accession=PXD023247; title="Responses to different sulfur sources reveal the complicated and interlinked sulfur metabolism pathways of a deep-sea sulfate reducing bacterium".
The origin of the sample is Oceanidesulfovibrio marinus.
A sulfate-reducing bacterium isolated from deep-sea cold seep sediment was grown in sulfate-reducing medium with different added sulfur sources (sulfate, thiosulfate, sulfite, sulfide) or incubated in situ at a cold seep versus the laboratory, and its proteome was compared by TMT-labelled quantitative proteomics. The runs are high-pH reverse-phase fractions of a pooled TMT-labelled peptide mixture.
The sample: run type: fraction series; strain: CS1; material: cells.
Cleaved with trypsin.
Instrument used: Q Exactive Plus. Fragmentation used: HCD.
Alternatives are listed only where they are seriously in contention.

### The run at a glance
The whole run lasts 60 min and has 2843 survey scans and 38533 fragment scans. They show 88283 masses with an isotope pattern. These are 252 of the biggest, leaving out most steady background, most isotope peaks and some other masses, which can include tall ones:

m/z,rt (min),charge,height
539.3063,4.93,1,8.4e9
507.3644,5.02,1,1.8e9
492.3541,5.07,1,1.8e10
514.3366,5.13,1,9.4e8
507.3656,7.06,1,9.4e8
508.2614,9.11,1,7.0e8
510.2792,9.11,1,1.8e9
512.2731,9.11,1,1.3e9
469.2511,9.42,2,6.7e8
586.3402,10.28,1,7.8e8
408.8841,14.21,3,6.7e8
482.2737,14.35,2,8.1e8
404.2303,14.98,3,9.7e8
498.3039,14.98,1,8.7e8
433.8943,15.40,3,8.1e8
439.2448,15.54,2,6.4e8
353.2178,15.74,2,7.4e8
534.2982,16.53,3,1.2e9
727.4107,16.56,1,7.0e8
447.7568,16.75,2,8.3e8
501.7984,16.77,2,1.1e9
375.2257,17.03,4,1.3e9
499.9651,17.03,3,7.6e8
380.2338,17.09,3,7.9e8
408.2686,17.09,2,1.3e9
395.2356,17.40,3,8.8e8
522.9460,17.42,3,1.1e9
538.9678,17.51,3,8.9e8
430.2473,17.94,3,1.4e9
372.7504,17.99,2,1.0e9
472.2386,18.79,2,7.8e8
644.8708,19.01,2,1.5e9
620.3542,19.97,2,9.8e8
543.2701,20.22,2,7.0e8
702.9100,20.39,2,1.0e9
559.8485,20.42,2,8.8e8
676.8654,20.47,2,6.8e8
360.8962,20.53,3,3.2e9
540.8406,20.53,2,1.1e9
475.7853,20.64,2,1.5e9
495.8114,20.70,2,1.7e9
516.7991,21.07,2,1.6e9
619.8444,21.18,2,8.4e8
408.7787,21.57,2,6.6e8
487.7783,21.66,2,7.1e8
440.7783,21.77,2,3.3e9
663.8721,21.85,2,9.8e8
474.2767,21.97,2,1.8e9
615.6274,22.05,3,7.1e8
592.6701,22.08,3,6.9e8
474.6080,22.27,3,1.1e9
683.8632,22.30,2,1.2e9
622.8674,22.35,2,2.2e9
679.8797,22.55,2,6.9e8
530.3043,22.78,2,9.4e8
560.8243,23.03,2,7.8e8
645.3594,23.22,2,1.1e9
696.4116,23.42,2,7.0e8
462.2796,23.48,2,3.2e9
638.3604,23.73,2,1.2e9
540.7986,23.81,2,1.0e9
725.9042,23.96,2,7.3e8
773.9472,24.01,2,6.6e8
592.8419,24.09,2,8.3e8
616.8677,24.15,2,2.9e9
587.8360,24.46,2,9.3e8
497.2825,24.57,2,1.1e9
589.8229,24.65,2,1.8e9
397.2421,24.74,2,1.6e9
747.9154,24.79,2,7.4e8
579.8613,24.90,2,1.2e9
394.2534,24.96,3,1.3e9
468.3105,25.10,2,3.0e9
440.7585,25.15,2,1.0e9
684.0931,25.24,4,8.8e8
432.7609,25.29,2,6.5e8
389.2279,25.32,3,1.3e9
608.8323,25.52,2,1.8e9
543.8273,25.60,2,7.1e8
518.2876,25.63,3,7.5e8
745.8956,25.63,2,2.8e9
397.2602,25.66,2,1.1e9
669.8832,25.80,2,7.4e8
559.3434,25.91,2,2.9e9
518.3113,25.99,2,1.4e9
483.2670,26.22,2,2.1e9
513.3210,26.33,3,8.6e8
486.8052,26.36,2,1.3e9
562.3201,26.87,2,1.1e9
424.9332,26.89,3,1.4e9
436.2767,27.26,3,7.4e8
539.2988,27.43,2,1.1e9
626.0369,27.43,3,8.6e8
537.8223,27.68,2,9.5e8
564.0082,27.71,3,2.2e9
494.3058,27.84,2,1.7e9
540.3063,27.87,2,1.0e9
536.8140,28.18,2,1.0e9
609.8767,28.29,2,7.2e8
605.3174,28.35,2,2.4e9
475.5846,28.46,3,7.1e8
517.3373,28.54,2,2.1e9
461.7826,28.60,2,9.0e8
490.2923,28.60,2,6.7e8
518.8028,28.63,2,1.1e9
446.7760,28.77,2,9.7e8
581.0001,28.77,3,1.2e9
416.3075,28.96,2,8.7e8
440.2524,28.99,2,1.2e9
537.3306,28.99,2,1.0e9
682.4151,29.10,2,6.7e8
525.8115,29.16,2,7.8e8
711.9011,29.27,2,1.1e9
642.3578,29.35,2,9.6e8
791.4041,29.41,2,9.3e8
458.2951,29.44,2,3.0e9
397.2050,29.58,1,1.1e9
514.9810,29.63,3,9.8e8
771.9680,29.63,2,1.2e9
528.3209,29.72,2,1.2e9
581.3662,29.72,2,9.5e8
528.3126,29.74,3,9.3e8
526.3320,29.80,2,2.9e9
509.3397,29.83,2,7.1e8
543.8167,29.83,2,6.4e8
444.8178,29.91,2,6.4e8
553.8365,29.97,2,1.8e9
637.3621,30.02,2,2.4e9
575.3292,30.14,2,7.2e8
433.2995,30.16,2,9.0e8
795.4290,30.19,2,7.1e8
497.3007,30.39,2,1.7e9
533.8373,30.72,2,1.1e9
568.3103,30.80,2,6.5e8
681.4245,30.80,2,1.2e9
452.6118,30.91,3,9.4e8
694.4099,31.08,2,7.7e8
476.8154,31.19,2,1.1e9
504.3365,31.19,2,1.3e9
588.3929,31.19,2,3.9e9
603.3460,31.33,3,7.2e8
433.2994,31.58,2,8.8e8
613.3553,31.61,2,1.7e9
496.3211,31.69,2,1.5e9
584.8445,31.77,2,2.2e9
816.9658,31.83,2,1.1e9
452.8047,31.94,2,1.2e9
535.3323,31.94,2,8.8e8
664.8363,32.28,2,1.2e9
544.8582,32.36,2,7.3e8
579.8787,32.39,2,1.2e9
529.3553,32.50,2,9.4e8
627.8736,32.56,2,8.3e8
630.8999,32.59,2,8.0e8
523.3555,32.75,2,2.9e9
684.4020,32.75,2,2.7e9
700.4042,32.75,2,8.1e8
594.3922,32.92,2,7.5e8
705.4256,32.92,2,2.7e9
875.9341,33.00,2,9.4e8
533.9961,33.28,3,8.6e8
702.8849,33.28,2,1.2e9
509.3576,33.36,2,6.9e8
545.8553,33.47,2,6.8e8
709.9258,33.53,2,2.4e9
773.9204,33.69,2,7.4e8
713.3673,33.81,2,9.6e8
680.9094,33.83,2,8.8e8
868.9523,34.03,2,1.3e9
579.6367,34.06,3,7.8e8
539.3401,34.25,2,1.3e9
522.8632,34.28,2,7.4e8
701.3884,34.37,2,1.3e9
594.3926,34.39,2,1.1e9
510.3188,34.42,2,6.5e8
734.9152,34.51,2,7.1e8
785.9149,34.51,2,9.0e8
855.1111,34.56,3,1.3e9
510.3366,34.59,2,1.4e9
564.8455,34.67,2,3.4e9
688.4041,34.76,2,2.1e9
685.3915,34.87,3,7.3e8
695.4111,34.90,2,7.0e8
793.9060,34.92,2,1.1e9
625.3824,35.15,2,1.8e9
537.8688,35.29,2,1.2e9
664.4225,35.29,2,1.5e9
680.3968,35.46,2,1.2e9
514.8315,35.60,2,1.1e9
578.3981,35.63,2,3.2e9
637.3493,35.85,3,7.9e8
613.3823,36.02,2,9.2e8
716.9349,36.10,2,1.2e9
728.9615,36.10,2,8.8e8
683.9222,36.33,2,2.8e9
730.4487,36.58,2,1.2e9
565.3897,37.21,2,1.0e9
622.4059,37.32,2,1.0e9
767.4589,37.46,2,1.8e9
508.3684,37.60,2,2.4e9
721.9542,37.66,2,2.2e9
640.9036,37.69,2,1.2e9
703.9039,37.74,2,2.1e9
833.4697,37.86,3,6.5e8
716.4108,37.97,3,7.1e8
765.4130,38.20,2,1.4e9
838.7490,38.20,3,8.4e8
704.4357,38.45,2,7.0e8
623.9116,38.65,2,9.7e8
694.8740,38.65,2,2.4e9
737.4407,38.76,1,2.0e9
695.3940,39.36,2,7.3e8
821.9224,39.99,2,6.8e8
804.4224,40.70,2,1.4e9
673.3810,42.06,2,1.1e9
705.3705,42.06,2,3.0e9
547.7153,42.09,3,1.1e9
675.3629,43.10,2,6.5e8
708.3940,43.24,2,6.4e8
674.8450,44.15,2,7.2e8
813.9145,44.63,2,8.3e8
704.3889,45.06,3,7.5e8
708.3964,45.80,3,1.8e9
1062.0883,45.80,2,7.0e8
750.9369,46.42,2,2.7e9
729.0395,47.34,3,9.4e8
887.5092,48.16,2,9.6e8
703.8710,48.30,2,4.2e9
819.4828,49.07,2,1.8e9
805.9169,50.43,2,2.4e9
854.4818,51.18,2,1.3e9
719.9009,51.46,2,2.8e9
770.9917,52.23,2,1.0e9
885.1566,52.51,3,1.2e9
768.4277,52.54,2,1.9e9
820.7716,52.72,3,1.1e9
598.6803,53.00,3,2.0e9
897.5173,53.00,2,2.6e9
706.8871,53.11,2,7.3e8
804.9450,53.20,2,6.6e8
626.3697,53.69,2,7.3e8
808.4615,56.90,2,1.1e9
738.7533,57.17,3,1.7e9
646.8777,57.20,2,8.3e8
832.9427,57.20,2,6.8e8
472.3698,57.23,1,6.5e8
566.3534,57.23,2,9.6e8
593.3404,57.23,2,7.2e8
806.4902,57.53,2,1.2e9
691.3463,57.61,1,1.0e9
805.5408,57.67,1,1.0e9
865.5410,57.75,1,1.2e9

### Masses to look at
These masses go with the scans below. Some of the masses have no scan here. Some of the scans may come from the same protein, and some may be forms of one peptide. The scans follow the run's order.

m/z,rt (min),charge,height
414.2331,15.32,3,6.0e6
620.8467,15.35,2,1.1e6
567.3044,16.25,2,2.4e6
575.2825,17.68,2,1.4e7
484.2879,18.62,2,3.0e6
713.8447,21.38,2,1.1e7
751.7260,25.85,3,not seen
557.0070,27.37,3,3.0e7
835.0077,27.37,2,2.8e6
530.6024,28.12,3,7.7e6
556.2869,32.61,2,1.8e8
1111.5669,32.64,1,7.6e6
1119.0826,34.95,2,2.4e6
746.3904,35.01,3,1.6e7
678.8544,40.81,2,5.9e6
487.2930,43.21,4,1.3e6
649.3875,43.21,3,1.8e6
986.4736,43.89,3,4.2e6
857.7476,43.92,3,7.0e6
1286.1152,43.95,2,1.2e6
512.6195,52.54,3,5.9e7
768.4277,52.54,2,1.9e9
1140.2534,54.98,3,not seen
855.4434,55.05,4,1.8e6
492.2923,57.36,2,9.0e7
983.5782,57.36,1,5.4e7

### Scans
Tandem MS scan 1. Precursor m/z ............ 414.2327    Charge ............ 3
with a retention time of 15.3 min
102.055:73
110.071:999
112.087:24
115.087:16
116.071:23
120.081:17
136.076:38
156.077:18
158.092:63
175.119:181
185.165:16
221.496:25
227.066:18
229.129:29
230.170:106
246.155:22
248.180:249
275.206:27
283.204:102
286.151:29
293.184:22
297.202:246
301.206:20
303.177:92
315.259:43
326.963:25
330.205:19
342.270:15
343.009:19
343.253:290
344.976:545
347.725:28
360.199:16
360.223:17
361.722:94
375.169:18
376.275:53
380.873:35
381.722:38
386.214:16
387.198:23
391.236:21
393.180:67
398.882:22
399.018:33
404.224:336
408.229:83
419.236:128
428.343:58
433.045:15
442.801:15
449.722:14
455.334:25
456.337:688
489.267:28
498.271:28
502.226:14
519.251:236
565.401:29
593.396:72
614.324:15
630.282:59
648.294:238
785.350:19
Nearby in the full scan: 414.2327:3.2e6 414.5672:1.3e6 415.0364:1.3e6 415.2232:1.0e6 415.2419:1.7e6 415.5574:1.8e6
Best match: [+229.1629]-LLHEDTGAR (prob. 99%)
From: Glycosyltransferase family 1 protein (E8L03_05910, A0ABX6ND13)
Peak labels:
| m/z | ion |
|---|---|
| 102.055 | imm E |
| 110.071 | imm H |
| 112.087 | imm R-NH3 |
| 158.092 | y1-NH3 |
| 175.119 | y1 |
| 229.129 | y2-NH3 |
| 230.170 | intact tag |
| 246.155 | y2 |
| 286.151 | y3-NH3 |
| 297.202 | b3²⁺ |
| 303.177 | y3 |
| 315.259 | a1 |
| 343.253 | b1 |
| 361.722 | b4²⁺ |
| 386.214 | y4-H2O |
| 387.198 | y4-NH3 |
| 393.180 | y7²⁺ |
| 404.224 | y4 |
| 408.229 | parent-H2O³⁺ |
| 419.236 | b5²⁺ |
| 428.343 | a2 |
| 449.722 | y8²⁺ |
| 456.337 | b2 |
| 489.267 | b7-H2O²⁺ |
| 498.271 | b7²⁺ |
| 502.226 | y5-NH3 |
| 519.251 | y5 |
| 565.401 | a3 |
| 593.396 | b3 |
| 630.282 | y6-H2O |
| 648.294 | y6 |
| 785.350 | y7 |

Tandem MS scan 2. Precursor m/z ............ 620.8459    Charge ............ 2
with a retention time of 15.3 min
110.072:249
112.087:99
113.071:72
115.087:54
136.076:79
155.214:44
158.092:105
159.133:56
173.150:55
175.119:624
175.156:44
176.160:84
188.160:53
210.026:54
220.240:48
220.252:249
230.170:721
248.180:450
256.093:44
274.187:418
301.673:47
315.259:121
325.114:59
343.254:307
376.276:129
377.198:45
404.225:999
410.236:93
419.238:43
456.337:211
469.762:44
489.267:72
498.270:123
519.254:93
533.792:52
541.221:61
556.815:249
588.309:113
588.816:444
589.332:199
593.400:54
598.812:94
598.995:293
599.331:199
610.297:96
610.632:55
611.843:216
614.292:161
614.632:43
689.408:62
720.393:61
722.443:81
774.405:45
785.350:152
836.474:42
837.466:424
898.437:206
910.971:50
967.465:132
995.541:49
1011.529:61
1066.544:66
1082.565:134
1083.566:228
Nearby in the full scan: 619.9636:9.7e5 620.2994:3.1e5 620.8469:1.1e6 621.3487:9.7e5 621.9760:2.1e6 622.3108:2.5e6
Same neutral mass as scan 1, at another charge and at about the same time. Recurring here: scan 1's b2, b3, b5²⁺, b7²⁺, y1, y4, y5 and y7.
Best match: [+229.1629]-LLHEDTGAR (prob. 99%)
From: Glycosyltransferase family 1 protein (E8L03_05910, A0ABX6ND13)
Peak labels:
| m/z | ion |
|---|---|
| 110.072 | imm H |
| 112.087 | imm R-NH3 |
| 158.092 | y1-NH3 |
| 175.119 | y1 |
| 230.170 | intact tag |
| 315.259 | a1 |
| 343.254 | b1 |
| 404.225 | y4 |
| 410.236 | b5-H2O²⁺ |
| 419.238 | b5²⁺ |
| 456.337 | b2 |
| 469.762 | b6²⁺ |
| 489.267 | b7-H2O²⁺ |
| 498.270 | b7²⁺ |
| 519.254 | y5 |
| 533.792 | b8²⁺ |
| 593.400 | b3 |
| 611.843 | parent-H2O²⁺ |
| 722.443 | b4 |
| 785.350 | y7 |
| 837.466 | b5 |
| 898.437 | y8 |
| 995.541 | b7 |

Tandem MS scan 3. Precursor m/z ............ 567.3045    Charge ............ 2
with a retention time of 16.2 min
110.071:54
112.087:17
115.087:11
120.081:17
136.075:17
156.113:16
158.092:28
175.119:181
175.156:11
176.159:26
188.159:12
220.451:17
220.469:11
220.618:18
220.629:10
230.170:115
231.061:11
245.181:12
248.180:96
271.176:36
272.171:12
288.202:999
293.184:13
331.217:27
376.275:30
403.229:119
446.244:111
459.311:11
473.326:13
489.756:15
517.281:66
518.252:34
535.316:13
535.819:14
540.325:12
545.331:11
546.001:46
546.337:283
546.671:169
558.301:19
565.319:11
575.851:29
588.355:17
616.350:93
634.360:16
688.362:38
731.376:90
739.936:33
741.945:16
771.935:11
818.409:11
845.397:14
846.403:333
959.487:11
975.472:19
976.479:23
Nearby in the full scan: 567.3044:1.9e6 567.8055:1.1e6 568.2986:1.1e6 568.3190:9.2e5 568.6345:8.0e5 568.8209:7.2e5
Best match: [+229.1629]-TDAVDDLR (prob. 99%)
From: S-adenosylmethionine synthase (metK, A0A6P1ZJX8)
Peak labels:
| m/z | ion |
|---|---|
| 112.087 | imm R-NH3 |
| 158.092 | y1-NH3 |
| 175.119 | y1 |
| 230.170 | intact tag |
| 231.061 | int DD |
| 271.176 | y2-NH3 |
| 288.202 | y2 |
| 331.217 | b1 |
| 403.229 | y3 |
| 446.244 | b2 |
| 517.281 | b3 |
| 518.252 | y4 |
| 558.301 | parent-H2O²⁺ |
| 588.355 | a4 |
| 616.350 | b4 |
| 688.362 | y6 |
| 731.376 | b5 |
| 818.409 | a6 |
| 846.403 | b6 |
| 959.487 | b7 |

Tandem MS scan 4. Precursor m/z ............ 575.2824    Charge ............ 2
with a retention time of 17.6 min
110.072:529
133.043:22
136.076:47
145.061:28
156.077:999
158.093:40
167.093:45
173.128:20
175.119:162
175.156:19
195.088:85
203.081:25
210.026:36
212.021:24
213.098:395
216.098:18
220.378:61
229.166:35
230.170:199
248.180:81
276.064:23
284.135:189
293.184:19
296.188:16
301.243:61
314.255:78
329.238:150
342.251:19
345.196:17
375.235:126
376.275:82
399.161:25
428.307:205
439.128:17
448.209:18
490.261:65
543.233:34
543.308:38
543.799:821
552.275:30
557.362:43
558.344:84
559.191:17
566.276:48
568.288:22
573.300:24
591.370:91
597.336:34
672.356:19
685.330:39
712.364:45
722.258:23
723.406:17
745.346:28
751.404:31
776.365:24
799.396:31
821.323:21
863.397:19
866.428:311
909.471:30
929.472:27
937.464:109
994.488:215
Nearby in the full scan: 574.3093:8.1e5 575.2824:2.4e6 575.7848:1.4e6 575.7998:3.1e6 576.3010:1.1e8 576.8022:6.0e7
Best match: [+229.1629]-VVYC[+57.0215]DAGH (prob. 99%)
From: MBL fold metallo-hydrolase (DQK91_08175, A0A6P1ZHB3)
Peak labels:
| m/z | ion |
|---|---|
| 110.072 | imm H |
| 133.043 | imm C(cam) |
| 136.076 | imm Y |
| 156.077 | y1 |
| 195.088 | y2-H2O |
| 213.098 | y2 |
| 230.170 | intact tag |
| 276.064 | int C[+57.0215]D |
| 284.135 | y3 |
| 301.243 | a1 |
| 329.238 | b1 |
| 399.161 | y4 |
| 428.307 | b2 |
| 439.128 | int YC[+57.0215]D |
| 559.191 | y5 |
| 566.276 | parent-H2O²⁺ |
| 591.370 | b3 |
| 722.258 | y6 |
| 723.406 | a4 |
| 751.404 | b4 |
| 821.323 | y7 |
| 866.428 | b5 |
| 909.471 | a6 |
| 937.464 | b6 |
| 994.488 | b7 |

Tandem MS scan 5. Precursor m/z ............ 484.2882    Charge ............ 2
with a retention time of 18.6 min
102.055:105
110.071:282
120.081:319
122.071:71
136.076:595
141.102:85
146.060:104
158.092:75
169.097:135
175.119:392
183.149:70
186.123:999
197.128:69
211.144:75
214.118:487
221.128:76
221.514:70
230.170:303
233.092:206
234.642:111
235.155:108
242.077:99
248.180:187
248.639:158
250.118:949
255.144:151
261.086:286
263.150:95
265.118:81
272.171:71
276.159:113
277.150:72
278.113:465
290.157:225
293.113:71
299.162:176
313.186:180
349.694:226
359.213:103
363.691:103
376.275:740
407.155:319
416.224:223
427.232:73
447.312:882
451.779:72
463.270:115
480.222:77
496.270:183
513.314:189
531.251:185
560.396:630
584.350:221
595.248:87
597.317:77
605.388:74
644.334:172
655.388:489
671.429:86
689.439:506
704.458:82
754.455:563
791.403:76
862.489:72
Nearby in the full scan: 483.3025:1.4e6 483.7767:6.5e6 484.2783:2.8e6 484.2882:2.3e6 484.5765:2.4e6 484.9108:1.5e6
Best match: NVVAAGLAPR (prob. 99%)
From: S-adenosylmethionine synthase (metK, A0A6P1ZJX8)
Peak labels:
| m/z | ion |
|---|---|
| 158.092 | y1-NH3 |
| 175.119 | y1 |
| 186.123 | a2 |
| 214.118 | b2 |
| 255.144 | y2-NH3 |
| 272.171 | y2 |
| 313.186 | b3 |
| 513.314 | y5 |
| 584.350 | y6 |
| 655.388 | y7 |
| 754.455 | y8 |

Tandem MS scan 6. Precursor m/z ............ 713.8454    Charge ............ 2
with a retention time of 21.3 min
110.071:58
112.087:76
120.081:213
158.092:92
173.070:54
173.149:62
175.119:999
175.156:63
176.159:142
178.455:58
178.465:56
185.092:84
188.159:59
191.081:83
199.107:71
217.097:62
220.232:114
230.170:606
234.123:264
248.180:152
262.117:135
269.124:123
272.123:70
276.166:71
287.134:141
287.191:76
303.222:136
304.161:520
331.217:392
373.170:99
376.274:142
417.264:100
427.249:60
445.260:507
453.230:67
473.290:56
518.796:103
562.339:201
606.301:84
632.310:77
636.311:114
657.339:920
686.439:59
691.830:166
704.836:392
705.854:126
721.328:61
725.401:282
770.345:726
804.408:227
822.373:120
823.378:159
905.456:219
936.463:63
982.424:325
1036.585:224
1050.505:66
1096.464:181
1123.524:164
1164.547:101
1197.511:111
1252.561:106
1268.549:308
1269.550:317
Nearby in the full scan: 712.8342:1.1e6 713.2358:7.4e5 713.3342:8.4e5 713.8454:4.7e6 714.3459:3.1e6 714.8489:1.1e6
Best match: [+229.1629]-TNPDFTW[+31.9898]ER (prob. 90%)
From: S-adenosylmethionine synthase (metK, A0A6P1ZJX8)
Peak labels:
| m/z | ion |
|---|---|
| 112.087 | imm R-NH3 |
| 120.081 | imm F |
| 158.092 | y1-NH3 |
| 175.119 | y1 |
| 230.170 | intact tag |
| 287.134 | y2-NH3 |
| 303.222 | a1 |
| 304.161 | y2 |
| 331.217 | b1 |
| 417.264 | a2 |
| 427.249 | b2-H2O |
| 445.260 | b2 |
| 657.339 | b4 |
| 704.836 | parent-H2O²⁺ |
| 770.345 | y5 |
| 804.408 | b5 |
| 905.456 | b6 |
| 982.424 | y7 |
| 1096.464 | y8 |
| 1123.524 | b7 |
| 1252.561 | b8 |

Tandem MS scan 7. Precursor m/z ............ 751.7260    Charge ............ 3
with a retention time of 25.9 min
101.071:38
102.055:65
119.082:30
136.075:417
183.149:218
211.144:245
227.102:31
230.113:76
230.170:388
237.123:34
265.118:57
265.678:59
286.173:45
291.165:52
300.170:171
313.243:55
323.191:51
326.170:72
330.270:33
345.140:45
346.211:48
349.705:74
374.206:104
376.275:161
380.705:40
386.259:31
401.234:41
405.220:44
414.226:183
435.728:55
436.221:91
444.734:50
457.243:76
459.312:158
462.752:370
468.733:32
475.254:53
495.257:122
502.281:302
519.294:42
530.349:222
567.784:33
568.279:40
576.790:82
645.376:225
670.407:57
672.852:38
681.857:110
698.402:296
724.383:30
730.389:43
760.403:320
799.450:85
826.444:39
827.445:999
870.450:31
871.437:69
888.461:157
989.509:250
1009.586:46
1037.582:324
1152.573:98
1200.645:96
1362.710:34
Best match: [+229.1629]-GNTPVEPLYTQDDAM[+15.9949]K[+229.1629] (prob. 90%)
From: MBL fold metallo-hydrolase (DQK91_08175, A0A6P1ZHB3)
Peak labels:
| m/z | ion |
|---|---|
| 101.071 | imm Q |
| 102.055 | imm E |
| 136.075 | imm Y |
| 230.170 | intact tag |
| 326.170 | int PVE |
| 345.140 | int TQD |
| 374.206 | int PLY |
| 376.275 | y1 |
| 401.234 | b2 |
| 459.312 | y2-CH4SO |
| 475.254 | int PLYT |
| 502.281 | b3 |
| 530.349 | y3-CH4SO |
| 645.376 | y4-CH4SO |
| 670.407 | a5 |
| 698.402 | b5 |
| 730.389 | parent-CH4SO³⁺ |
| 760.403 | y5-CH4SO |
| 799.450 | a6 |
| 827.445 | b6 |
| 888.461 | y6-CH4SO |
| 989.509 | y7-CH4SO |
| 1009.586 | a8 |
| 1037.582 | b8 |
| 1152.573 | y8-CH4SO |
| 1200.645 | b9 |
| 1362.710 | y10-CH4SO |

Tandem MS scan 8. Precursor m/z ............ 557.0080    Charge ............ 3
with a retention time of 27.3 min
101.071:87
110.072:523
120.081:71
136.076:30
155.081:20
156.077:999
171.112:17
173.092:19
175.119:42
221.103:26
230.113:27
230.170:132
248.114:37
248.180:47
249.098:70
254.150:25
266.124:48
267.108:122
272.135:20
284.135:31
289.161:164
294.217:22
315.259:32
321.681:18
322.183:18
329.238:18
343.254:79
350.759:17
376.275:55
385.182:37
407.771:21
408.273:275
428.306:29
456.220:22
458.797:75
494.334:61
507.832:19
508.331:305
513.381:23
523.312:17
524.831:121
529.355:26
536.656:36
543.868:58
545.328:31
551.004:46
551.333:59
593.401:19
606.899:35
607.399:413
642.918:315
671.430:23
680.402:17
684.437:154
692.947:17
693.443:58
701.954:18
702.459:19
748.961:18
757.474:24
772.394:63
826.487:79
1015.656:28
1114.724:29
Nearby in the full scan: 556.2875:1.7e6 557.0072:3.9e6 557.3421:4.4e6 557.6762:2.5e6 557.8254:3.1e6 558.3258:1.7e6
Best match: [+229.1629]-K[+229.1629]IDTVVVATQH (prob. 99%)
From: S-adenosylmethionine synthase (metK, A0A6P1ZJX8)
Peak labels:
| m/z | ion |
|---|---|
| 101.071 | imm Q |
| 110.072 | imm H |
| 155.081 | int AT-H2O |
| 156.077 | y1 |
| 171.112 | int VA |
| 173.092 | int AT |
| 230.113 | int TQ |
| 230.170 | intact tag |
| 266.124 | y2-H2O |
| 267.108 | y2-NH3 |
| 284.135 | y2 |
| 294.217 | b1²⁺ |
| 350.759 | b2²⁺ |
| 385.182 | y3 |
| 408.273 | b3²⁺ |
| 456.220 | y4 |
| 458.797 | b4²⁺ |
| 508.331 | b5²⁺ |
| 551.004 | parent-H2O³⁺ |
| 551.333 | parent-NH3³⁺ |
| 607.399 | b7²⁺ |
| 642.918 | b8²⁺ |
| 684.437 | b9-H2O²⁺ |
| 693.443 | b9²⁺ |
| 748.961 | b10-NH3²⁺ |
| 757.474 | b10²⁺ |
| 1015.656 | b5 |
| 1114.724 | b6 |

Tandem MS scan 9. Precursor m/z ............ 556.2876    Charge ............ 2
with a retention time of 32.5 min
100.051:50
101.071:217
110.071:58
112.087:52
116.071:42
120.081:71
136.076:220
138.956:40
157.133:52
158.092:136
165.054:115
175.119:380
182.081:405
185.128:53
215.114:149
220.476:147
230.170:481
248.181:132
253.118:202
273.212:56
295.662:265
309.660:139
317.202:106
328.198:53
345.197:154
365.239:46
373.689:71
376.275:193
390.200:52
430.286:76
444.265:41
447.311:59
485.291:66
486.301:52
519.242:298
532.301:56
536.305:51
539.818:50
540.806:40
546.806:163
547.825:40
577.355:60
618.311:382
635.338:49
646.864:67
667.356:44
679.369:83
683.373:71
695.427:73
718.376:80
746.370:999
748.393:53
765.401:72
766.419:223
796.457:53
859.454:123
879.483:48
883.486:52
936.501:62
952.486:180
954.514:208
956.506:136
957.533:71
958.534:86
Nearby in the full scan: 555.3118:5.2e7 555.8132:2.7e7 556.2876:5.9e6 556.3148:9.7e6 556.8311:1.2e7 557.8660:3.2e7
Best match: [+229.1629]-C[+57.0215]EVQIAY (prob. 99%)
From: S-adenosylmethionine synthase (metK, A0A6P1ZJX8)
Peak labels:
| m/z | ion |
|---|---|
| 101.071 | imm Q |
| 136.076 | imm Y |
| 182.081 | y1 |
| 230.170 | intact tag |
| 253.118 | y2 |
| 390.200 | b1 |
| 519.242 | b2 |
| 618.311 | b3 |
| 718.376 | a4 |
| 746.370 | b4 |
| 859.454 | b5 |

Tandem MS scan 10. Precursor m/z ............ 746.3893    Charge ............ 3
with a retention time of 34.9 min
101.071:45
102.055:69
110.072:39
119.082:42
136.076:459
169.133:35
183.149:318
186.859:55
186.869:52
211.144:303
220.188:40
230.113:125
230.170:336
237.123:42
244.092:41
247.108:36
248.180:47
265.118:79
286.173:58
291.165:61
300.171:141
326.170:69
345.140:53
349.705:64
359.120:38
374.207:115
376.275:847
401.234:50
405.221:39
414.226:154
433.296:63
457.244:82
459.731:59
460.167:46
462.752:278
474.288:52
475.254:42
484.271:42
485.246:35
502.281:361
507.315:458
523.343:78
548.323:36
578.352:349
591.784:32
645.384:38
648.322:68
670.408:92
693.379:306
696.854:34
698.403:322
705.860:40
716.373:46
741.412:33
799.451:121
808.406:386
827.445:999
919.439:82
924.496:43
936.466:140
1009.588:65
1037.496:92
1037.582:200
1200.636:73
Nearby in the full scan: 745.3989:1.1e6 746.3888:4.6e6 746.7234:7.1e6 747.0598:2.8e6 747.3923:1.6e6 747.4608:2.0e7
Against scan 7, this peptide measures about 16.01 Da lighter. Shared peaks include that scan's b2, b3, b5, b6, b8, b9 and y1.
Best match: [+229.1629]-GNTPVEPLYTQDDAMK[+229.1629] (prob. 99%)
From: MBL fold metallo-hydrolase (DQK91_08175, A0A6P1ZHB3)
Peak labels:
| m/z | ion |
|---|---|
| 101.071 | imm Q |
| 102.055 | imm E |
| 136.076 | imm Y |
| 183.149 | int PL-CO |
| 211.144 | int PL |
| 230.113 | int TQ |
| 230.170 | intact tag |
| 237.123 | int YT-CO |
| 244.092 | int QD |
| 247.108 | int YT-H2O |
| 265.118 | int YT |
| 326.170 | int PVE |
| 345.140 | int TQD |
| 359.120 | int QDD |
| 374.207 | int PLY |
| 376.275 | y1 |
| 401.234 | b2 |
| 459.731 | y6-H2O²⁺ |
| 460.167 | int TQDD |
| 474.288 | a3 |
| 475.254 | int PLYT |
| 484.271 | b3-H2O |
| 502.281 | b3 |
| 507.315 | y2 |
| 578.352 | y3 |
| 591.784 | y8-H2O²⁺ |
| 648.322 | y9-H2O²⁺ |
| 670.408 | a5 |
| 693.379 | y4 |
| 696.854 | y10-H2O²⁺ |
| 698.403 | b5 |
| 705.860 | y10²⁺ |
| 799.451 | a6 |
| 808.406 | y5 |
| 827.445 | b6 |
| 919.439 | y6-NH3 |
| 924.496 | b7 |
| 936.466 | y6 |
| 1009.588 | a8 |
| 1037.582 | b8 |
| 1200.636 | b9 |

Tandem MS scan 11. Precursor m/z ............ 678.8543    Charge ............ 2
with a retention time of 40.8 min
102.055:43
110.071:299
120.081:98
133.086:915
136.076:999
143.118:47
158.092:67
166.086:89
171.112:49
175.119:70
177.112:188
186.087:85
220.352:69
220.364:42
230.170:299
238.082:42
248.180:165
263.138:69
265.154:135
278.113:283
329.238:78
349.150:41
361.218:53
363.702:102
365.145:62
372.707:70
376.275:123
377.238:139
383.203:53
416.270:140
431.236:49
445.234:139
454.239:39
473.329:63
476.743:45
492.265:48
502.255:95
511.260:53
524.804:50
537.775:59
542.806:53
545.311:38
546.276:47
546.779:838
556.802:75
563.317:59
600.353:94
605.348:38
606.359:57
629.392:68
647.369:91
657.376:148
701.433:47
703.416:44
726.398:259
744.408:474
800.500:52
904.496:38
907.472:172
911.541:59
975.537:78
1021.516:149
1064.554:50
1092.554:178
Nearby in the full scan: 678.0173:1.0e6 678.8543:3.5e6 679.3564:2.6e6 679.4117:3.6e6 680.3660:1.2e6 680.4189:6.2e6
Best match: [+229.1629]-VSPSGSYNAVF (prob. 99%)
From: Uncharacterized protein (DQK91_00650, A0A6P1ZPL1)
Peak labels:
| m/z | ion |
|---|---|
| 120.081 | imm F |
| 136.076 | imm Y |
| 166.086 | y1 |
| 230.170 | intact tag |
| 265.154 | y2 |
| 329.238 | b1 |
| 349.150 | int YNA |
| 365.145 | int SYN |
| 416.270 | b2 |
| 600.353 | b4 |
| 657.376 | b5 |
| 726.398 | b6-H2O |
| 744.408 | b6 |
| 907.472 | b7 |
| 1021.516 | b8 |
| 1064.554 | a9 |
| 1092.554 | b9 |

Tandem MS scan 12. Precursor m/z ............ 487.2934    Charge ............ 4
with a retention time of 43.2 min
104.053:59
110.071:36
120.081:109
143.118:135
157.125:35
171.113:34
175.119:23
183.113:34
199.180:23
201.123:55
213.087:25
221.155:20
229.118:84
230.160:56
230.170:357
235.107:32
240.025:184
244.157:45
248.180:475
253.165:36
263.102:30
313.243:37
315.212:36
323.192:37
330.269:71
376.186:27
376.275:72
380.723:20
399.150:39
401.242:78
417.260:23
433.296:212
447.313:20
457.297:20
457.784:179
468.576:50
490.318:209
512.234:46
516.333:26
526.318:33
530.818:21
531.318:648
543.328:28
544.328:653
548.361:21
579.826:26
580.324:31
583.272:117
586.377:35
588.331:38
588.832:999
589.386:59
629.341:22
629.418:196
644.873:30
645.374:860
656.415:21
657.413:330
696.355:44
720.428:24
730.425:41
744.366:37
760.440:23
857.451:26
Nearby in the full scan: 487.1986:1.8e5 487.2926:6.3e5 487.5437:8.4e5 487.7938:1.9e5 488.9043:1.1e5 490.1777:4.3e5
Best match: K[+229.1629]EGILDFLRPDGK[+229.1629] (prob. 98%)
From: S-adenosylmethionine synthase (metK, A0A6P1ZJX8)
Peak labels:
| m/z | ion |
|---|---|
| 120.081 | imm F |
| 143.118 | int GI-CO |
| 171.113 | int GI |
| 201.123 | int LD-CO |
| 213.087 | int PD |
| 229.118 | int LD |
| 230.170 | intact tag |
| 235.107 | int DF-CO |
| 244.157 | b2²⁺ |
| 263.102 | int DF |
| 323.192 | y4²⁺ |
| 330.269 | a1 |
| 376.186 | int LDF |
| 376.275 | y1 |
| 401.242 | y5²⁺ |
| 417.260 | int FLR |
| 433.296 | y2 |
| 457.784 | y6²⁺ |
| 516.333 | a3 |
| 526.318 | b3-H2O |
| 531.318 | y7²⁺ |
| 544.328 | b3 |
| 579.826 | y8-H2O²⁺ |
| 580.324 | y8-NH3²⁺ |
| 588.832 | y8²⁺ |
| 629.418 | a4 |
| 645.374 | y4 |
| 657.413 | b4 |
| 730.425 | y11²⁺ |

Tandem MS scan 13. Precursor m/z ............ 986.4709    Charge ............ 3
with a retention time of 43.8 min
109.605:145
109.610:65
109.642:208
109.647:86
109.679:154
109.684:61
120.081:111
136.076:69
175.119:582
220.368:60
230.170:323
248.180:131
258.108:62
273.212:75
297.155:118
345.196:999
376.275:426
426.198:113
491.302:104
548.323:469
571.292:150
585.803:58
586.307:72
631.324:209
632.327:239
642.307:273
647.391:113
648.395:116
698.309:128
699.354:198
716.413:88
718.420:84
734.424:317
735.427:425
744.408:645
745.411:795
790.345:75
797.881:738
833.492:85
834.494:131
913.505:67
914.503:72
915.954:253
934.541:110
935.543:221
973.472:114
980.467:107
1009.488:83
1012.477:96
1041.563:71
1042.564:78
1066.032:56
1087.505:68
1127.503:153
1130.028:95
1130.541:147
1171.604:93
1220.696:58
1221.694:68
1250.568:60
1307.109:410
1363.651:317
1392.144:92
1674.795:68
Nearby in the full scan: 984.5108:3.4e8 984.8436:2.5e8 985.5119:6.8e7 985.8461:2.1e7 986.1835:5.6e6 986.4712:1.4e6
Best match: [+229.1629]-DPEQPSEDRPVDYLFIESTYGDR (prob. 98%)
From: MBL fold metallo-hydrolase (DQK91_08175, A0A6P1ZHB3)
Peak labels:
| m/z | ion |
|---|---|
| 120.081 | imm F |
| 136.076 | imm Y |
| 175.119 | y1 |
| 230.170 | intact tag |
| 258.108 | int EQ |
| 345.196 | b1 |
| 571.292 | b3 |
| 642.307 | b9²⁺ |
| 698.309 | y6 |
| 699.354 | b4 |
| 797.881 | b12²⁺ |
| 915.954 | y15²⁺ |
| 973.472 | y16²⁺ |
| 980.467 | parent-H2O³⁺ |
| 1009.488 | b15²⁺ |
| 1012.477 | b7 |
| 1066.032 | b16²⁺ |
| 1087.505 | y9 |
| 1127.503 | b8 |
| 1130.028 | y19²⁺ |
| 1130.541 | b17²⁺ |
| 1307.109 | y22²⁺ |
| 1363.651 | y11 |
| 1392.144 | b22²⁺ |
| 1674.795 | y14 |

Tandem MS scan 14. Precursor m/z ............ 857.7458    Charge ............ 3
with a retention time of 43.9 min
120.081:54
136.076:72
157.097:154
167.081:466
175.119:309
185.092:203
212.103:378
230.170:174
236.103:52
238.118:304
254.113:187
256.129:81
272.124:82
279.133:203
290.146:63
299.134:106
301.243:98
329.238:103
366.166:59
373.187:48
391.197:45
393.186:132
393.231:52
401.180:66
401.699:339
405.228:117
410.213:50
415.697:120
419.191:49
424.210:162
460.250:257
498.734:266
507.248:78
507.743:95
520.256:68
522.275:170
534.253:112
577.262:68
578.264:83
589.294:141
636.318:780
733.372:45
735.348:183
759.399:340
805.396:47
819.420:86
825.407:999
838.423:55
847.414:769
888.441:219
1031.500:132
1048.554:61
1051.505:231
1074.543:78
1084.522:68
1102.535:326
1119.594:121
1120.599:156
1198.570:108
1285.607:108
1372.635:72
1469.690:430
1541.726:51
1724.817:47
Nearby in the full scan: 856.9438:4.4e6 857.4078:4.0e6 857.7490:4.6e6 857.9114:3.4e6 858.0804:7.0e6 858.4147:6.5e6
Best match: [+229.1629]-YENPNPSAPSSFYEGIEGLDR (prob. 99%)
From: Uncharacterized protein (DQK91_00650, A0A6P1ZPL1)
Peak labels:
| m/z | ion |
|---|---|
| 120.081 | imm F |
| 136.076 | imm Y |
| 157.097 | int PS-CO |
| 167.081 | int PS-H2O |
| 175.119 | y1 |
| 185.092 | int PS |
| 212.103 | int NP |
| 230.170 | intact tag |
| 238.118 | int PSA-H2O |
| 254.113 | int PSS-H2O |
| 256.129 | int PSA |
| 272.124 | int PSS |
| 290.146 | y2 |
| 299.134 | int NPS |
| 393.231 | b1 |
| 419.191 | int PSSF |
| 460.250 | y4 |
| 522.275 | b2 |
| 589.294 | y5 |
| 636.318 | b3 |
| 733.372 | b4 |
| 735.348 | y13²⁺ |
| 759.399 | y7 |
| 819.420 | a5 |
| 847.414 | b5 |
| 888.441 | y8 |
| 1031.500 | b7 |
| 1051.505 | y9 |
| 1074.543 | a8 |
| 1084.522 | b8-H2O |
| 1102.535 | b8 |
| 1198.570 | y10 |
| 1285.607 | y11 |
| 1372.635 | y12 |
| 1469.690 | y13 |
| 1724.817 | y16 |

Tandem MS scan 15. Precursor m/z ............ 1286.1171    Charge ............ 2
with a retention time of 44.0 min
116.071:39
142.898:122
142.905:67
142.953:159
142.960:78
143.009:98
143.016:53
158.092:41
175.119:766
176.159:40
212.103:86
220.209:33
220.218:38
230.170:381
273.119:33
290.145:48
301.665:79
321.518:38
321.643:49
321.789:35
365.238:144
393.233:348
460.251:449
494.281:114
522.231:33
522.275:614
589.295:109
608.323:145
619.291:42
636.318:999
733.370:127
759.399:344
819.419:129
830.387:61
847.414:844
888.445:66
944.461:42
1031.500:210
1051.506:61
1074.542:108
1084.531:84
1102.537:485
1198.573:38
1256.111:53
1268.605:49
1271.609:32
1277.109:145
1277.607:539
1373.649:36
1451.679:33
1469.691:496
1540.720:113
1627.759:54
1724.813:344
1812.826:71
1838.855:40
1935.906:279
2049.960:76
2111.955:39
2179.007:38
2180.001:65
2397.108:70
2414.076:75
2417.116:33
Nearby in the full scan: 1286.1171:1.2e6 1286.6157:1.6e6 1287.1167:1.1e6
The same neutral mass as scan 14, at another charge and at about the same time. The peaks in common include scan 14's y4, y5, y7, y8, y9, y10, y13 and y16.
Best match: [+229.1629]-YENPNPSAPSSFYEGIEGLDR (prob. 99%)
From: Uncharacterized protein (DQK91_00650, A0A6P1ZPL1)
Peak labels:
| m/z | ion |
|---|---|
| 158.092 | y1-NH3 |
| 175.119 | y1 |
| 212.103 | int NP |
| 230.170 | intact tag |
| 273.119 | y2-NH3 |
| 290.145 | y2 |
| 365.238 | a1 |
| 393.233 | b1 |
| 460.251 | y4 |
| 494.281 | a2 |
| 522.275 | b2 |
| 589.295 | y5 |
| 608.323 | a3 |
| 619.291 | b3-NH3 |
| 636.318 | b3 |
| 733.370 | b4 |
| 759.399 | y7 |
| 819.419 | a5 |
| 830.387 | b5-NH3 |
| 847.414 | b5 |
| 888.445 | y8 |
| 944.461 | b6 |
| 1031.500 | b7 |
| 1051.506 | y9 |
| 1074.542 | a8 |
| 1084.531 | b8-H2O |
| 1102.537 | b8 |
| 1198.573 | y10 |
| 1268.605 | b10-H2O |
| 1277.109 | parent-H2O²⁺ |
| 1277.607 | parent-NH3²⁺ |
| 1373.649 | b11 |
| 1451.679 | y13-H2O |
| 1469.691 | y13 |
| 1540.720 | y14 |
| 1627.759 | y15 |
| 1724.813 | y16 |
| 1812.826 | b14 |
| 1838.855 | y17 |
| 1935.906 | y18 |
| 2049.960 | y19 |
| 2179.007 | y20 |
| 2180.001 | y20+i |
| 2397.108 | b20 |

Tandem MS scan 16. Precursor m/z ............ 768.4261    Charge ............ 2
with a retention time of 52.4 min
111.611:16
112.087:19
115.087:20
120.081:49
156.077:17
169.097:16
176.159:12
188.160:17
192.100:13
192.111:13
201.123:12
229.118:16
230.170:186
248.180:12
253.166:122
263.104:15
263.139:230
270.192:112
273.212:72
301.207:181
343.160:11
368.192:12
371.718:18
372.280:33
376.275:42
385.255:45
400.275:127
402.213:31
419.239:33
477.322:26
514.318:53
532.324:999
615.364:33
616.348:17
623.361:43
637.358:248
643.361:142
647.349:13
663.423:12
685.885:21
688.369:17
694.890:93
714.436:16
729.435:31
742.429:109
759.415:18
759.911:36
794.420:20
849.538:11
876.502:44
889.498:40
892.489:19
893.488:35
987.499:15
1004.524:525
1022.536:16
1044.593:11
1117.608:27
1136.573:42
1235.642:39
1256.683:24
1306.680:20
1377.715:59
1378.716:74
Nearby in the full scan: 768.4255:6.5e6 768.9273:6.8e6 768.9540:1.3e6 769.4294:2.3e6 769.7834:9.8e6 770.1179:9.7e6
Best match: [+229.1629]-AVNEVFDLRPF (prob. 99%)
From: S-adenosylmethionine synthase (metK, A0A6P1ZJX8)
Peak labels:
| m/z | ion |
|---|---|
| 112.087 | imm R-NH3 |
| 120.081 | imm F |
| 201.123 | int EV-CO |
| 229.118 | int EV |
| 230.170 | intact tag |
| 263.104 | int FD |
| 263.139 | y2 |
| 270.192 | int LR |
| 273.212 | a1 |
| 301.207 | b1 |
| 343.160 | int VNE |
| 372.280 | a2 |
| 400.275 | b2 |
| 402.213 | y3-NH3 |
| 419.239 | y3 |
| 514.318 | b3 |
| 532.324 | y4 |
| 615.364 | a4 |
| 637.358 | b9²⁺ |
| 643.361 | b4 |
| 647.349 | y5 |
| 685.885 | b10²⁺ |
| 714.436 | a5 |
| 742.429 | b5 |
| 759.415 | parent-H2O²⁺ |
| 759.911 | parent-NH3²⁺ |
| 794.420 | y6 |
| 889.498 | b6 |
| 893.488 | y7 |
| 987.499 | b7-NH3 |
| 1004.524 | b7 |
| 1022.536 | y8 |
| 1117.608 | b8 |
| 1136.573 | y9 |
| 1235.642 | y10 |
| 1256.683 | b9-NH3 |

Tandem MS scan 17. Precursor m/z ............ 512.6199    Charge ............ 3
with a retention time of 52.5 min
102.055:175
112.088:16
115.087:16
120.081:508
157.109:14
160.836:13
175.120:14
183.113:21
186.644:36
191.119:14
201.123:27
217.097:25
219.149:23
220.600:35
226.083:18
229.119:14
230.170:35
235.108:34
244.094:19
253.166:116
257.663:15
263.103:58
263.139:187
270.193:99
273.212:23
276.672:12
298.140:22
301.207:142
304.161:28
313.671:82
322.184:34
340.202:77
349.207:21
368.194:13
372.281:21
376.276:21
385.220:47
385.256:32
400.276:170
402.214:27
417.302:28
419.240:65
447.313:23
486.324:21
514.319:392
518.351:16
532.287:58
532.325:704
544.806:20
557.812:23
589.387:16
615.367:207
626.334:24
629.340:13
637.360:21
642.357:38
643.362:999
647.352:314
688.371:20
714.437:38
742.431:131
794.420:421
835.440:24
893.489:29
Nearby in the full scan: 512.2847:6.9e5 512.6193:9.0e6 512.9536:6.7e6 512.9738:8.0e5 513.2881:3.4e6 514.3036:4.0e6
The same neutral mass as scan 16, in a different charge state and at about the same time. The peaks in common include that scan's b5, b9²⁺, y2, y3, y4, y5, y6 and y7.
Best match: [+229.1629]-AVNEVFDLRPF (prob. 99%)
From: S-adenosylmethionine synthase (metK, A0A6P1ZJX8)
Peak labels:
| m/z | ion |
|---|---|
| 102.055 | imm E |
| 112.088 | imm R-NH3 |
| 120.081 | imm F |
| 201.123 | int EV-CO |
| 226.083 | int NE-H2O |
| 229.119 | int EV |
| 230.170 | intact tag |
| 235.108 | int FD-CO |
| 244.094 | int NE |
| 263.103 | int FD |
| 263.139 | y2 |
| 270.193 | int LR |
| 273.212 | a1 |
| 301.207 | b1 |
| 372.281 | a2 |
| 385.220 | int DLR |
| 400.276 | b2 |
| 402.214 | y3-NH3 |
| 419.240 | y3 |
| 486.324 | a3 |
| 514.319 | b3 |
| 532.287 | int FDLR |
| 532.325 | y4 |
| 615.367 | a4 |
| 626.334 | b4-NH3 |
| 629.340 | y5-H2O |
| 637.360 | b9²⁺ |
| 643.362 | b4 |
| 647.352 | y5 |
| 714.437 | a5 |
| 742.431 | b5 |
| 794.420 | y6 |
| 893.489 | y7 |

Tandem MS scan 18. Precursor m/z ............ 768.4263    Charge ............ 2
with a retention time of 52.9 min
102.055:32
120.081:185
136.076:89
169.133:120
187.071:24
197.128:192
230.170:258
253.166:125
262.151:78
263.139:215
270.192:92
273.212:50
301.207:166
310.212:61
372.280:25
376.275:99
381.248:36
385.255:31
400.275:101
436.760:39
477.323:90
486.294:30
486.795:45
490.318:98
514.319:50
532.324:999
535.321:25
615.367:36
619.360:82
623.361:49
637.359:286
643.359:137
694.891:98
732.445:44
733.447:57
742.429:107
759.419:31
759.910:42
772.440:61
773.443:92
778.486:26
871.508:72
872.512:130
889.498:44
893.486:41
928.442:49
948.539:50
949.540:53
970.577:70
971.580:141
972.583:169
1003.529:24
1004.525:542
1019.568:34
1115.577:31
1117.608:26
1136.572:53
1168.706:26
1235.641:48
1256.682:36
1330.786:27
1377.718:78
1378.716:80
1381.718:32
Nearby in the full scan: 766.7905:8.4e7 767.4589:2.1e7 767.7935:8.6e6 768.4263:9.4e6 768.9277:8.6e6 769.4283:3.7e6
Same neutral mass as scan 17, in a different charge state and at about the same time. The peaks in common include that scan's b2, b3, b4, b5, b9²⁺, y2, y4 and y7.
Best match: [+229.1629]-AVNEVFDLRPF (prob. 99%)
From: S-adenosylmethionine synthase (metK, A0A6P1ZJX8)
Peak labels:
| m/z | ion |
|---|---|
| 102.055 | imm E |
| 120.081 | imm F |
| 230.170 | intact tag |
| 263.139 | y2 |
| 270.192 | int LR |
| 273.212 | a1 |
| 301.207 | b1 |
| 372.280 | a2 |
| 400.275 | b2 |
| 514.319 | b3 |
| 532.324 | y4 |
| 615.367 | a4 |
| 637.359 | b9²⁺ |
| 643.359 | b4 |
| 742.429 | b5 |
| 759.419 | parent-H2O²⁺ |
| 759.910 | parent-NH3²⁺ |
| 889.498 | b6 |
| 893.486 | y7 |
| 1004.525 | b7 |
| 1117.608 | b8 |
| 1136.572 | y9 |
| 1235.641 | y10 |
| 1256.682 | b9-NH3 |

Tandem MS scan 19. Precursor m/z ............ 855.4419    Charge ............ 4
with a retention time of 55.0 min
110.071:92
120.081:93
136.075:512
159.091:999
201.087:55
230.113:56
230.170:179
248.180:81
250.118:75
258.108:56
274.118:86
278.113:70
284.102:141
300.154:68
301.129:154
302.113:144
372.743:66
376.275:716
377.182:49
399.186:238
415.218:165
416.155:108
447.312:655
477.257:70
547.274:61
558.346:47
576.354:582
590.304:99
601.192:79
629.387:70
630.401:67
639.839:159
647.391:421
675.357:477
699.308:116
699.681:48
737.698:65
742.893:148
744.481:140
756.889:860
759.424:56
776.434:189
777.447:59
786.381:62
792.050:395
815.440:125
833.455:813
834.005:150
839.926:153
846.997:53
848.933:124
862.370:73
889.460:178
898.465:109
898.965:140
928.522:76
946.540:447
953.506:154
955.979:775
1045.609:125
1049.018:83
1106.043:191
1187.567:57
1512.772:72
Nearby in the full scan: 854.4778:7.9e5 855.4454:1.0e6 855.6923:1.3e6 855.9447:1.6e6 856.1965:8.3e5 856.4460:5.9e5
Best match: [+229.1629]-AMDVIGHPEVAYPSVDWNYVLGEAEAK[+229.1629] (prob. 99%)
From: MBL fold metallo-hydrolase (DQK91_08175, A0A6P1ZHB3)
Peak labels:
| m/z | ion |
|---|---|
| 110.071 | imm H |
| 136.075 | imm Y |
| 159.091 | imm W |
| 201.087 | int EA |
| 230.170 | intact tag |
| 250.118 | int NY-CO |
| 258.108 | int GEA |
| 274.118 | int DW-CO |
| 278.113 | int NY |
| 300.154 | int EVA |
| 301.129 | int WN |
| 302.113 | int DW |
| 376.275 | y1 |
| 377.182 | int NYV |
| 399.186 | int PSVD |
| 416.155 | int DWN |
| 447.312 | y2 |
| 477.257 | b7²⁺ |
| 547.274 | b3 |
| 558.346 | y3-H2O |
| 576.354 | y3 |
| 590.304 | b9²⁺ |
| 629.387 | y4-H2O |
| 639.839 | b10²⁺ |
| 647.391 | y4 |
| 675.357 | b11²⁺ |
| 699.308 | int PSVDWN |
| 756.889 | b12²⁺ |
| 759.424 | b5 |
| 776.434 | y5 |
| 815.440 | y6-H2O |
| 833.455 | y6 |
| 839.926 | b14-H2O²⁺ |
| 848.933 | b14²⁺ |
| 889.460 | b15-H2O²⁺ |
| 898.465 | b15²⁺ |
| 898.965 | b15²⁺+i |
| 928.522 | y7-H2O |
| 946.540 | y7 |
| 953.506 | b7 |
| 955.979 | b16²⁺ |
| 1045.609 | y8 |
| 1049.018 | b17²⁺ |
| 1106.043 | b18²⁺ |
| 1187.567 | b19²⁺ |
| 1512.772 | b12 |

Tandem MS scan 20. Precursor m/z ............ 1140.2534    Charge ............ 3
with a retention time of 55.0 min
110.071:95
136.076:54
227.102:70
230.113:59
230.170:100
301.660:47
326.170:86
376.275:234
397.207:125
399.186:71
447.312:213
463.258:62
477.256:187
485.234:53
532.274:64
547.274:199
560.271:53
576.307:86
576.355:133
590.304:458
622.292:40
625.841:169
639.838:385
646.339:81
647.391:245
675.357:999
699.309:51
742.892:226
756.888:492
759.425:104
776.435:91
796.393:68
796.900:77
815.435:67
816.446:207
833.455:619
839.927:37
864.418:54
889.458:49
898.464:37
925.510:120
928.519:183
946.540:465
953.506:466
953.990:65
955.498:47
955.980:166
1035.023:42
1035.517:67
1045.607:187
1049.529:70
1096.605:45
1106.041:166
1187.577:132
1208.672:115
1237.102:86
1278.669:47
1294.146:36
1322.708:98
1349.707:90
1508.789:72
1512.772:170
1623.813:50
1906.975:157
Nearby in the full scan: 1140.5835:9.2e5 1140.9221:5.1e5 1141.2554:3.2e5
Same neutral mass as scan 19, in a different charge state and at about the same time. The peaks in common include that scan's y1, y2, y3, y4, y5, y6, y7 and y8.
Best match: [+229.1629]-AMDVIGHPEVAYPSVDWNYVLGEAEAK[+229.1629] (prob. 99%)
From: MBL fold metallo-hydrolase (DQK91_08175, A0A6P1ZHB3)
Peak labels:
| m/z | ion |
|---|---|
| 110.071 | imm H |
| 136.076 | imm Y |
| 227.102 | int PE |
| 230.170 | intact tag |
| 326.170 | int PEV |
| 376.275 | y1 |
| 397.207 | int PEVA |
| 399.186 | int PSVD |
| 447.312 | y2 |
| 477.256 | b7²⁺ |
| 547.274 | b3 |
| 560.271 | int PEVAY |
| 576.355 | y3 |
| 590.304 | b9²⁺ |
| 639.838 | b10²⁺ |
| 646.339 | b4 |
| 647.391 | y4 |
| 675.357 | b11²⁺ |
| 699.309 | int PSVDWN |
| 756.888 | b12²⁺ |
| 759.425 | b5 |
| 776.435 | y5 |
| 816.446 | b6 |
| 833.455 | y6 |
| 839.927 | b14-H2O²⁺ |
| 889.458 | b15-H2O²⁺ |
| 898.464 | b15²⁺ |
| 925.510 | a7 |
| 946.540 | y7 |
| 953.506 | b7 |
| 953.990 | y15²⁺ |
| 955.980 | b16²⁺ |
| 1035.517 | y16²⁺ |
| 1045.607 | y8 |
| 1106.041 | b18²⁺ |
| 1187.577 | b19²⁺ |
| 1208.672 | y9 |
| 1237.102 | b20²⁺ |
| 1278.669 | b10 |
| 1322.708 | y10 |
| 1349.707 | b11 |
| 1508.789 | y11 |
| 1512.772 | b12 |
| 1623.813 | y12 |
| 1906.975 | y15 |

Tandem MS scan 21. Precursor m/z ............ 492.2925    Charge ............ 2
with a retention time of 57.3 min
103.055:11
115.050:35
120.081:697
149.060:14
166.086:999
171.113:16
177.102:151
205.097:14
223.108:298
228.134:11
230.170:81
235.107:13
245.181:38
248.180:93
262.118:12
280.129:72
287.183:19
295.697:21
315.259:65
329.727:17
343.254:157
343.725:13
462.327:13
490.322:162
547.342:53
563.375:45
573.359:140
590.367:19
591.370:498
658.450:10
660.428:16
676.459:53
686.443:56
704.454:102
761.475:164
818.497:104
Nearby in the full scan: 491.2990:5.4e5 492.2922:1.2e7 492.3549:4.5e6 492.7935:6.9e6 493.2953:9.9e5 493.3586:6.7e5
Best match: [+229.1629]-IFTIGGF (prob. 99%)
From: MBL fold metallo-hydrolase (DQK91_08175, A0A6P1ZHB3)
Peak labels:
| m/z | ion |
|---|---|
| 115.050 | int GG |
| 120.081 | imm F |
| 166.086 | y1 |
| 171.113 | int IG |
| 205.097 | y2-H2O |
| 223.108 | y2 |
| 228.134 | int IGG |
| 230.170 | intact tag |
| 262.118 | y3-H2O |
| 280.129 | y3 |
| 315.259 | a1 |
| 343.254 | b1 |
| 462.327 | a2 |
| 490.322 | b2 |
| 563.375 | a3 |
| 573.359 | b3-H2O |
| 591.370 | b3 |
| 676.459 | a4 |
| 686.443 | b4-H2O |
| 704.454 | b4 |
| 761.475 | b5 |
| 818.497 | b6 |

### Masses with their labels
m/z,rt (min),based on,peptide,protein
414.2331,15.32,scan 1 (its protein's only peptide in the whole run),[+229.1629]-LLHEDTGAR,Glycosyltransferase family 1 protein (A0ABX6ND13) (rests on one peptide)
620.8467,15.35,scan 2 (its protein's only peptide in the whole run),[+229.1629]-LLHEDTGAR,Glycosyltransferase family 1 protein (A0ABX6ND13) (rests on one peptide)
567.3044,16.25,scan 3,[+229.1629]-TDAVDDLR,metK
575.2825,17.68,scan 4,[+229.1629]-VVYC[+57.0215]DAGH,MBL fold metallo-hydrolase (A0A6P1ZHB3)
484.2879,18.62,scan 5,NVVAAGLAPR,metK
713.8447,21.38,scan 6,[+229.1629]-TNPDFTW[+31.9898]ER,metK
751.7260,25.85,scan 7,[+229.1629]-GNTPVEPLYTQDDAM[+15.9949]K[+229.1629],MBL fold metallo-hydrolase (A0A6P1ZHB3)
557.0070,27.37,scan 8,[+229.1629]-K[+229.1629]IDTVVVATQH,metK
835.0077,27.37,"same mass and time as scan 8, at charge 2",[+229.1629]-K[+229.1629]IDTVVVATQH,metK
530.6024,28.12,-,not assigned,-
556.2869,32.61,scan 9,[+229.1629]-C[+57.0215]EVQIAY,metK
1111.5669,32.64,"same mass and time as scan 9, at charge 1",[+229.1629]-C[+57.0215]EVQIAY,metK
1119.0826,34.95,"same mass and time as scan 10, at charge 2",[+229.1629]-GNTPVEPLYTQDDAMK[+229.1629],MBL fold metallo-hydrolase (A0A6P1ZHB3)
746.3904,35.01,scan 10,[+229.1629]-GNTPVEPLYTQDDAMK[+229.1629],MBL fold metallo-hydrolase (A0A6P1ZHB3)
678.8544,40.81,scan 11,[+229.1629]-VSPSGSYNAVF,Uncharacterized protein (A0A6P1ZPL1)
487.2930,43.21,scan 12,K[+229.1629]EGILDFLRPDGK[+229.1629],metK
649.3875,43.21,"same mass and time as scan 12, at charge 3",K[+229.1629]EGILDFLRPDGK[+229.1629],metK
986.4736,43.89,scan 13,[+229.1629]-DPEQPSEDRPVDYLFIESTYGDR,MBL fold metallo-hydrolase (A0A6P1ZHB3)
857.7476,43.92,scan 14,[+229.1629]-YENPNPSAPSSFYEGIEGLDR,Uncharacterized protein (A0A6P1ZPL1)
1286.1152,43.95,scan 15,[+229.1629]-YENPNPSAPSSFYEGIEGLDR,Uncharacterized protein (A0A6P1ZPL1)
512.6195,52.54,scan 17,[+229.1629]-AVNEVFDLRPF,metK
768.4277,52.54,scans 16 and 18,[+229.1629]-AVNEVFDLRPF,metK
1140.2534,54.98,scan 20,[+229.1629]-AMDVIGHPEVAYPSVDWNYVLGEAEAK[+229.1629],MBL fold metallo-hydrolase (A0A6P1ZHB3)
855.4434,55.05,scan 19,[+229.1629]-AMDVIGHPEVAYPSVDWNYVLGEAEAK[+229.1629],MBL fold metallo-hydrolase (A0A6P1ZHB3)
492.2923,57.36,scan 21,[+229.1629]-IFTIGGF,MBL fold metallo-hydrolase (A0A6P1ZHB3)
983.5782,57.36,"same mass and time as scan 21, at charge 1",[+229.1629]-IFTIGGF,MBL fold metallo-hydrolase (A0A6P1ZHB3)

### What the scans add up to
- Scans 3, 5, 6, 8, 9, 12, 16, 17 and 18: 7 peptides of S-adenosylmethionine synthase (metK, A0A6P1ZJX8). These scans cover residues 158-170, 184-194, 289-305, 333-343 and 368-384 of its 389 residues.
- Scans 4, 7, 10, 13, 19, 20 and 21: 5 peptides of MBL fold metallo-hydrolase (DQK91_08175, A0A6P1ZHB3). These scans cover residues 118-133, 155-162, 205-227, 409-415 and 479-505 of its 545 residues.
- Scans 11, 14 and 15: 2 peptides of Uncharacterized protein (DQK91_00650, A0A6P1ZPL1). These scans cover residues 371-391 and 609-619 of its 685 residues.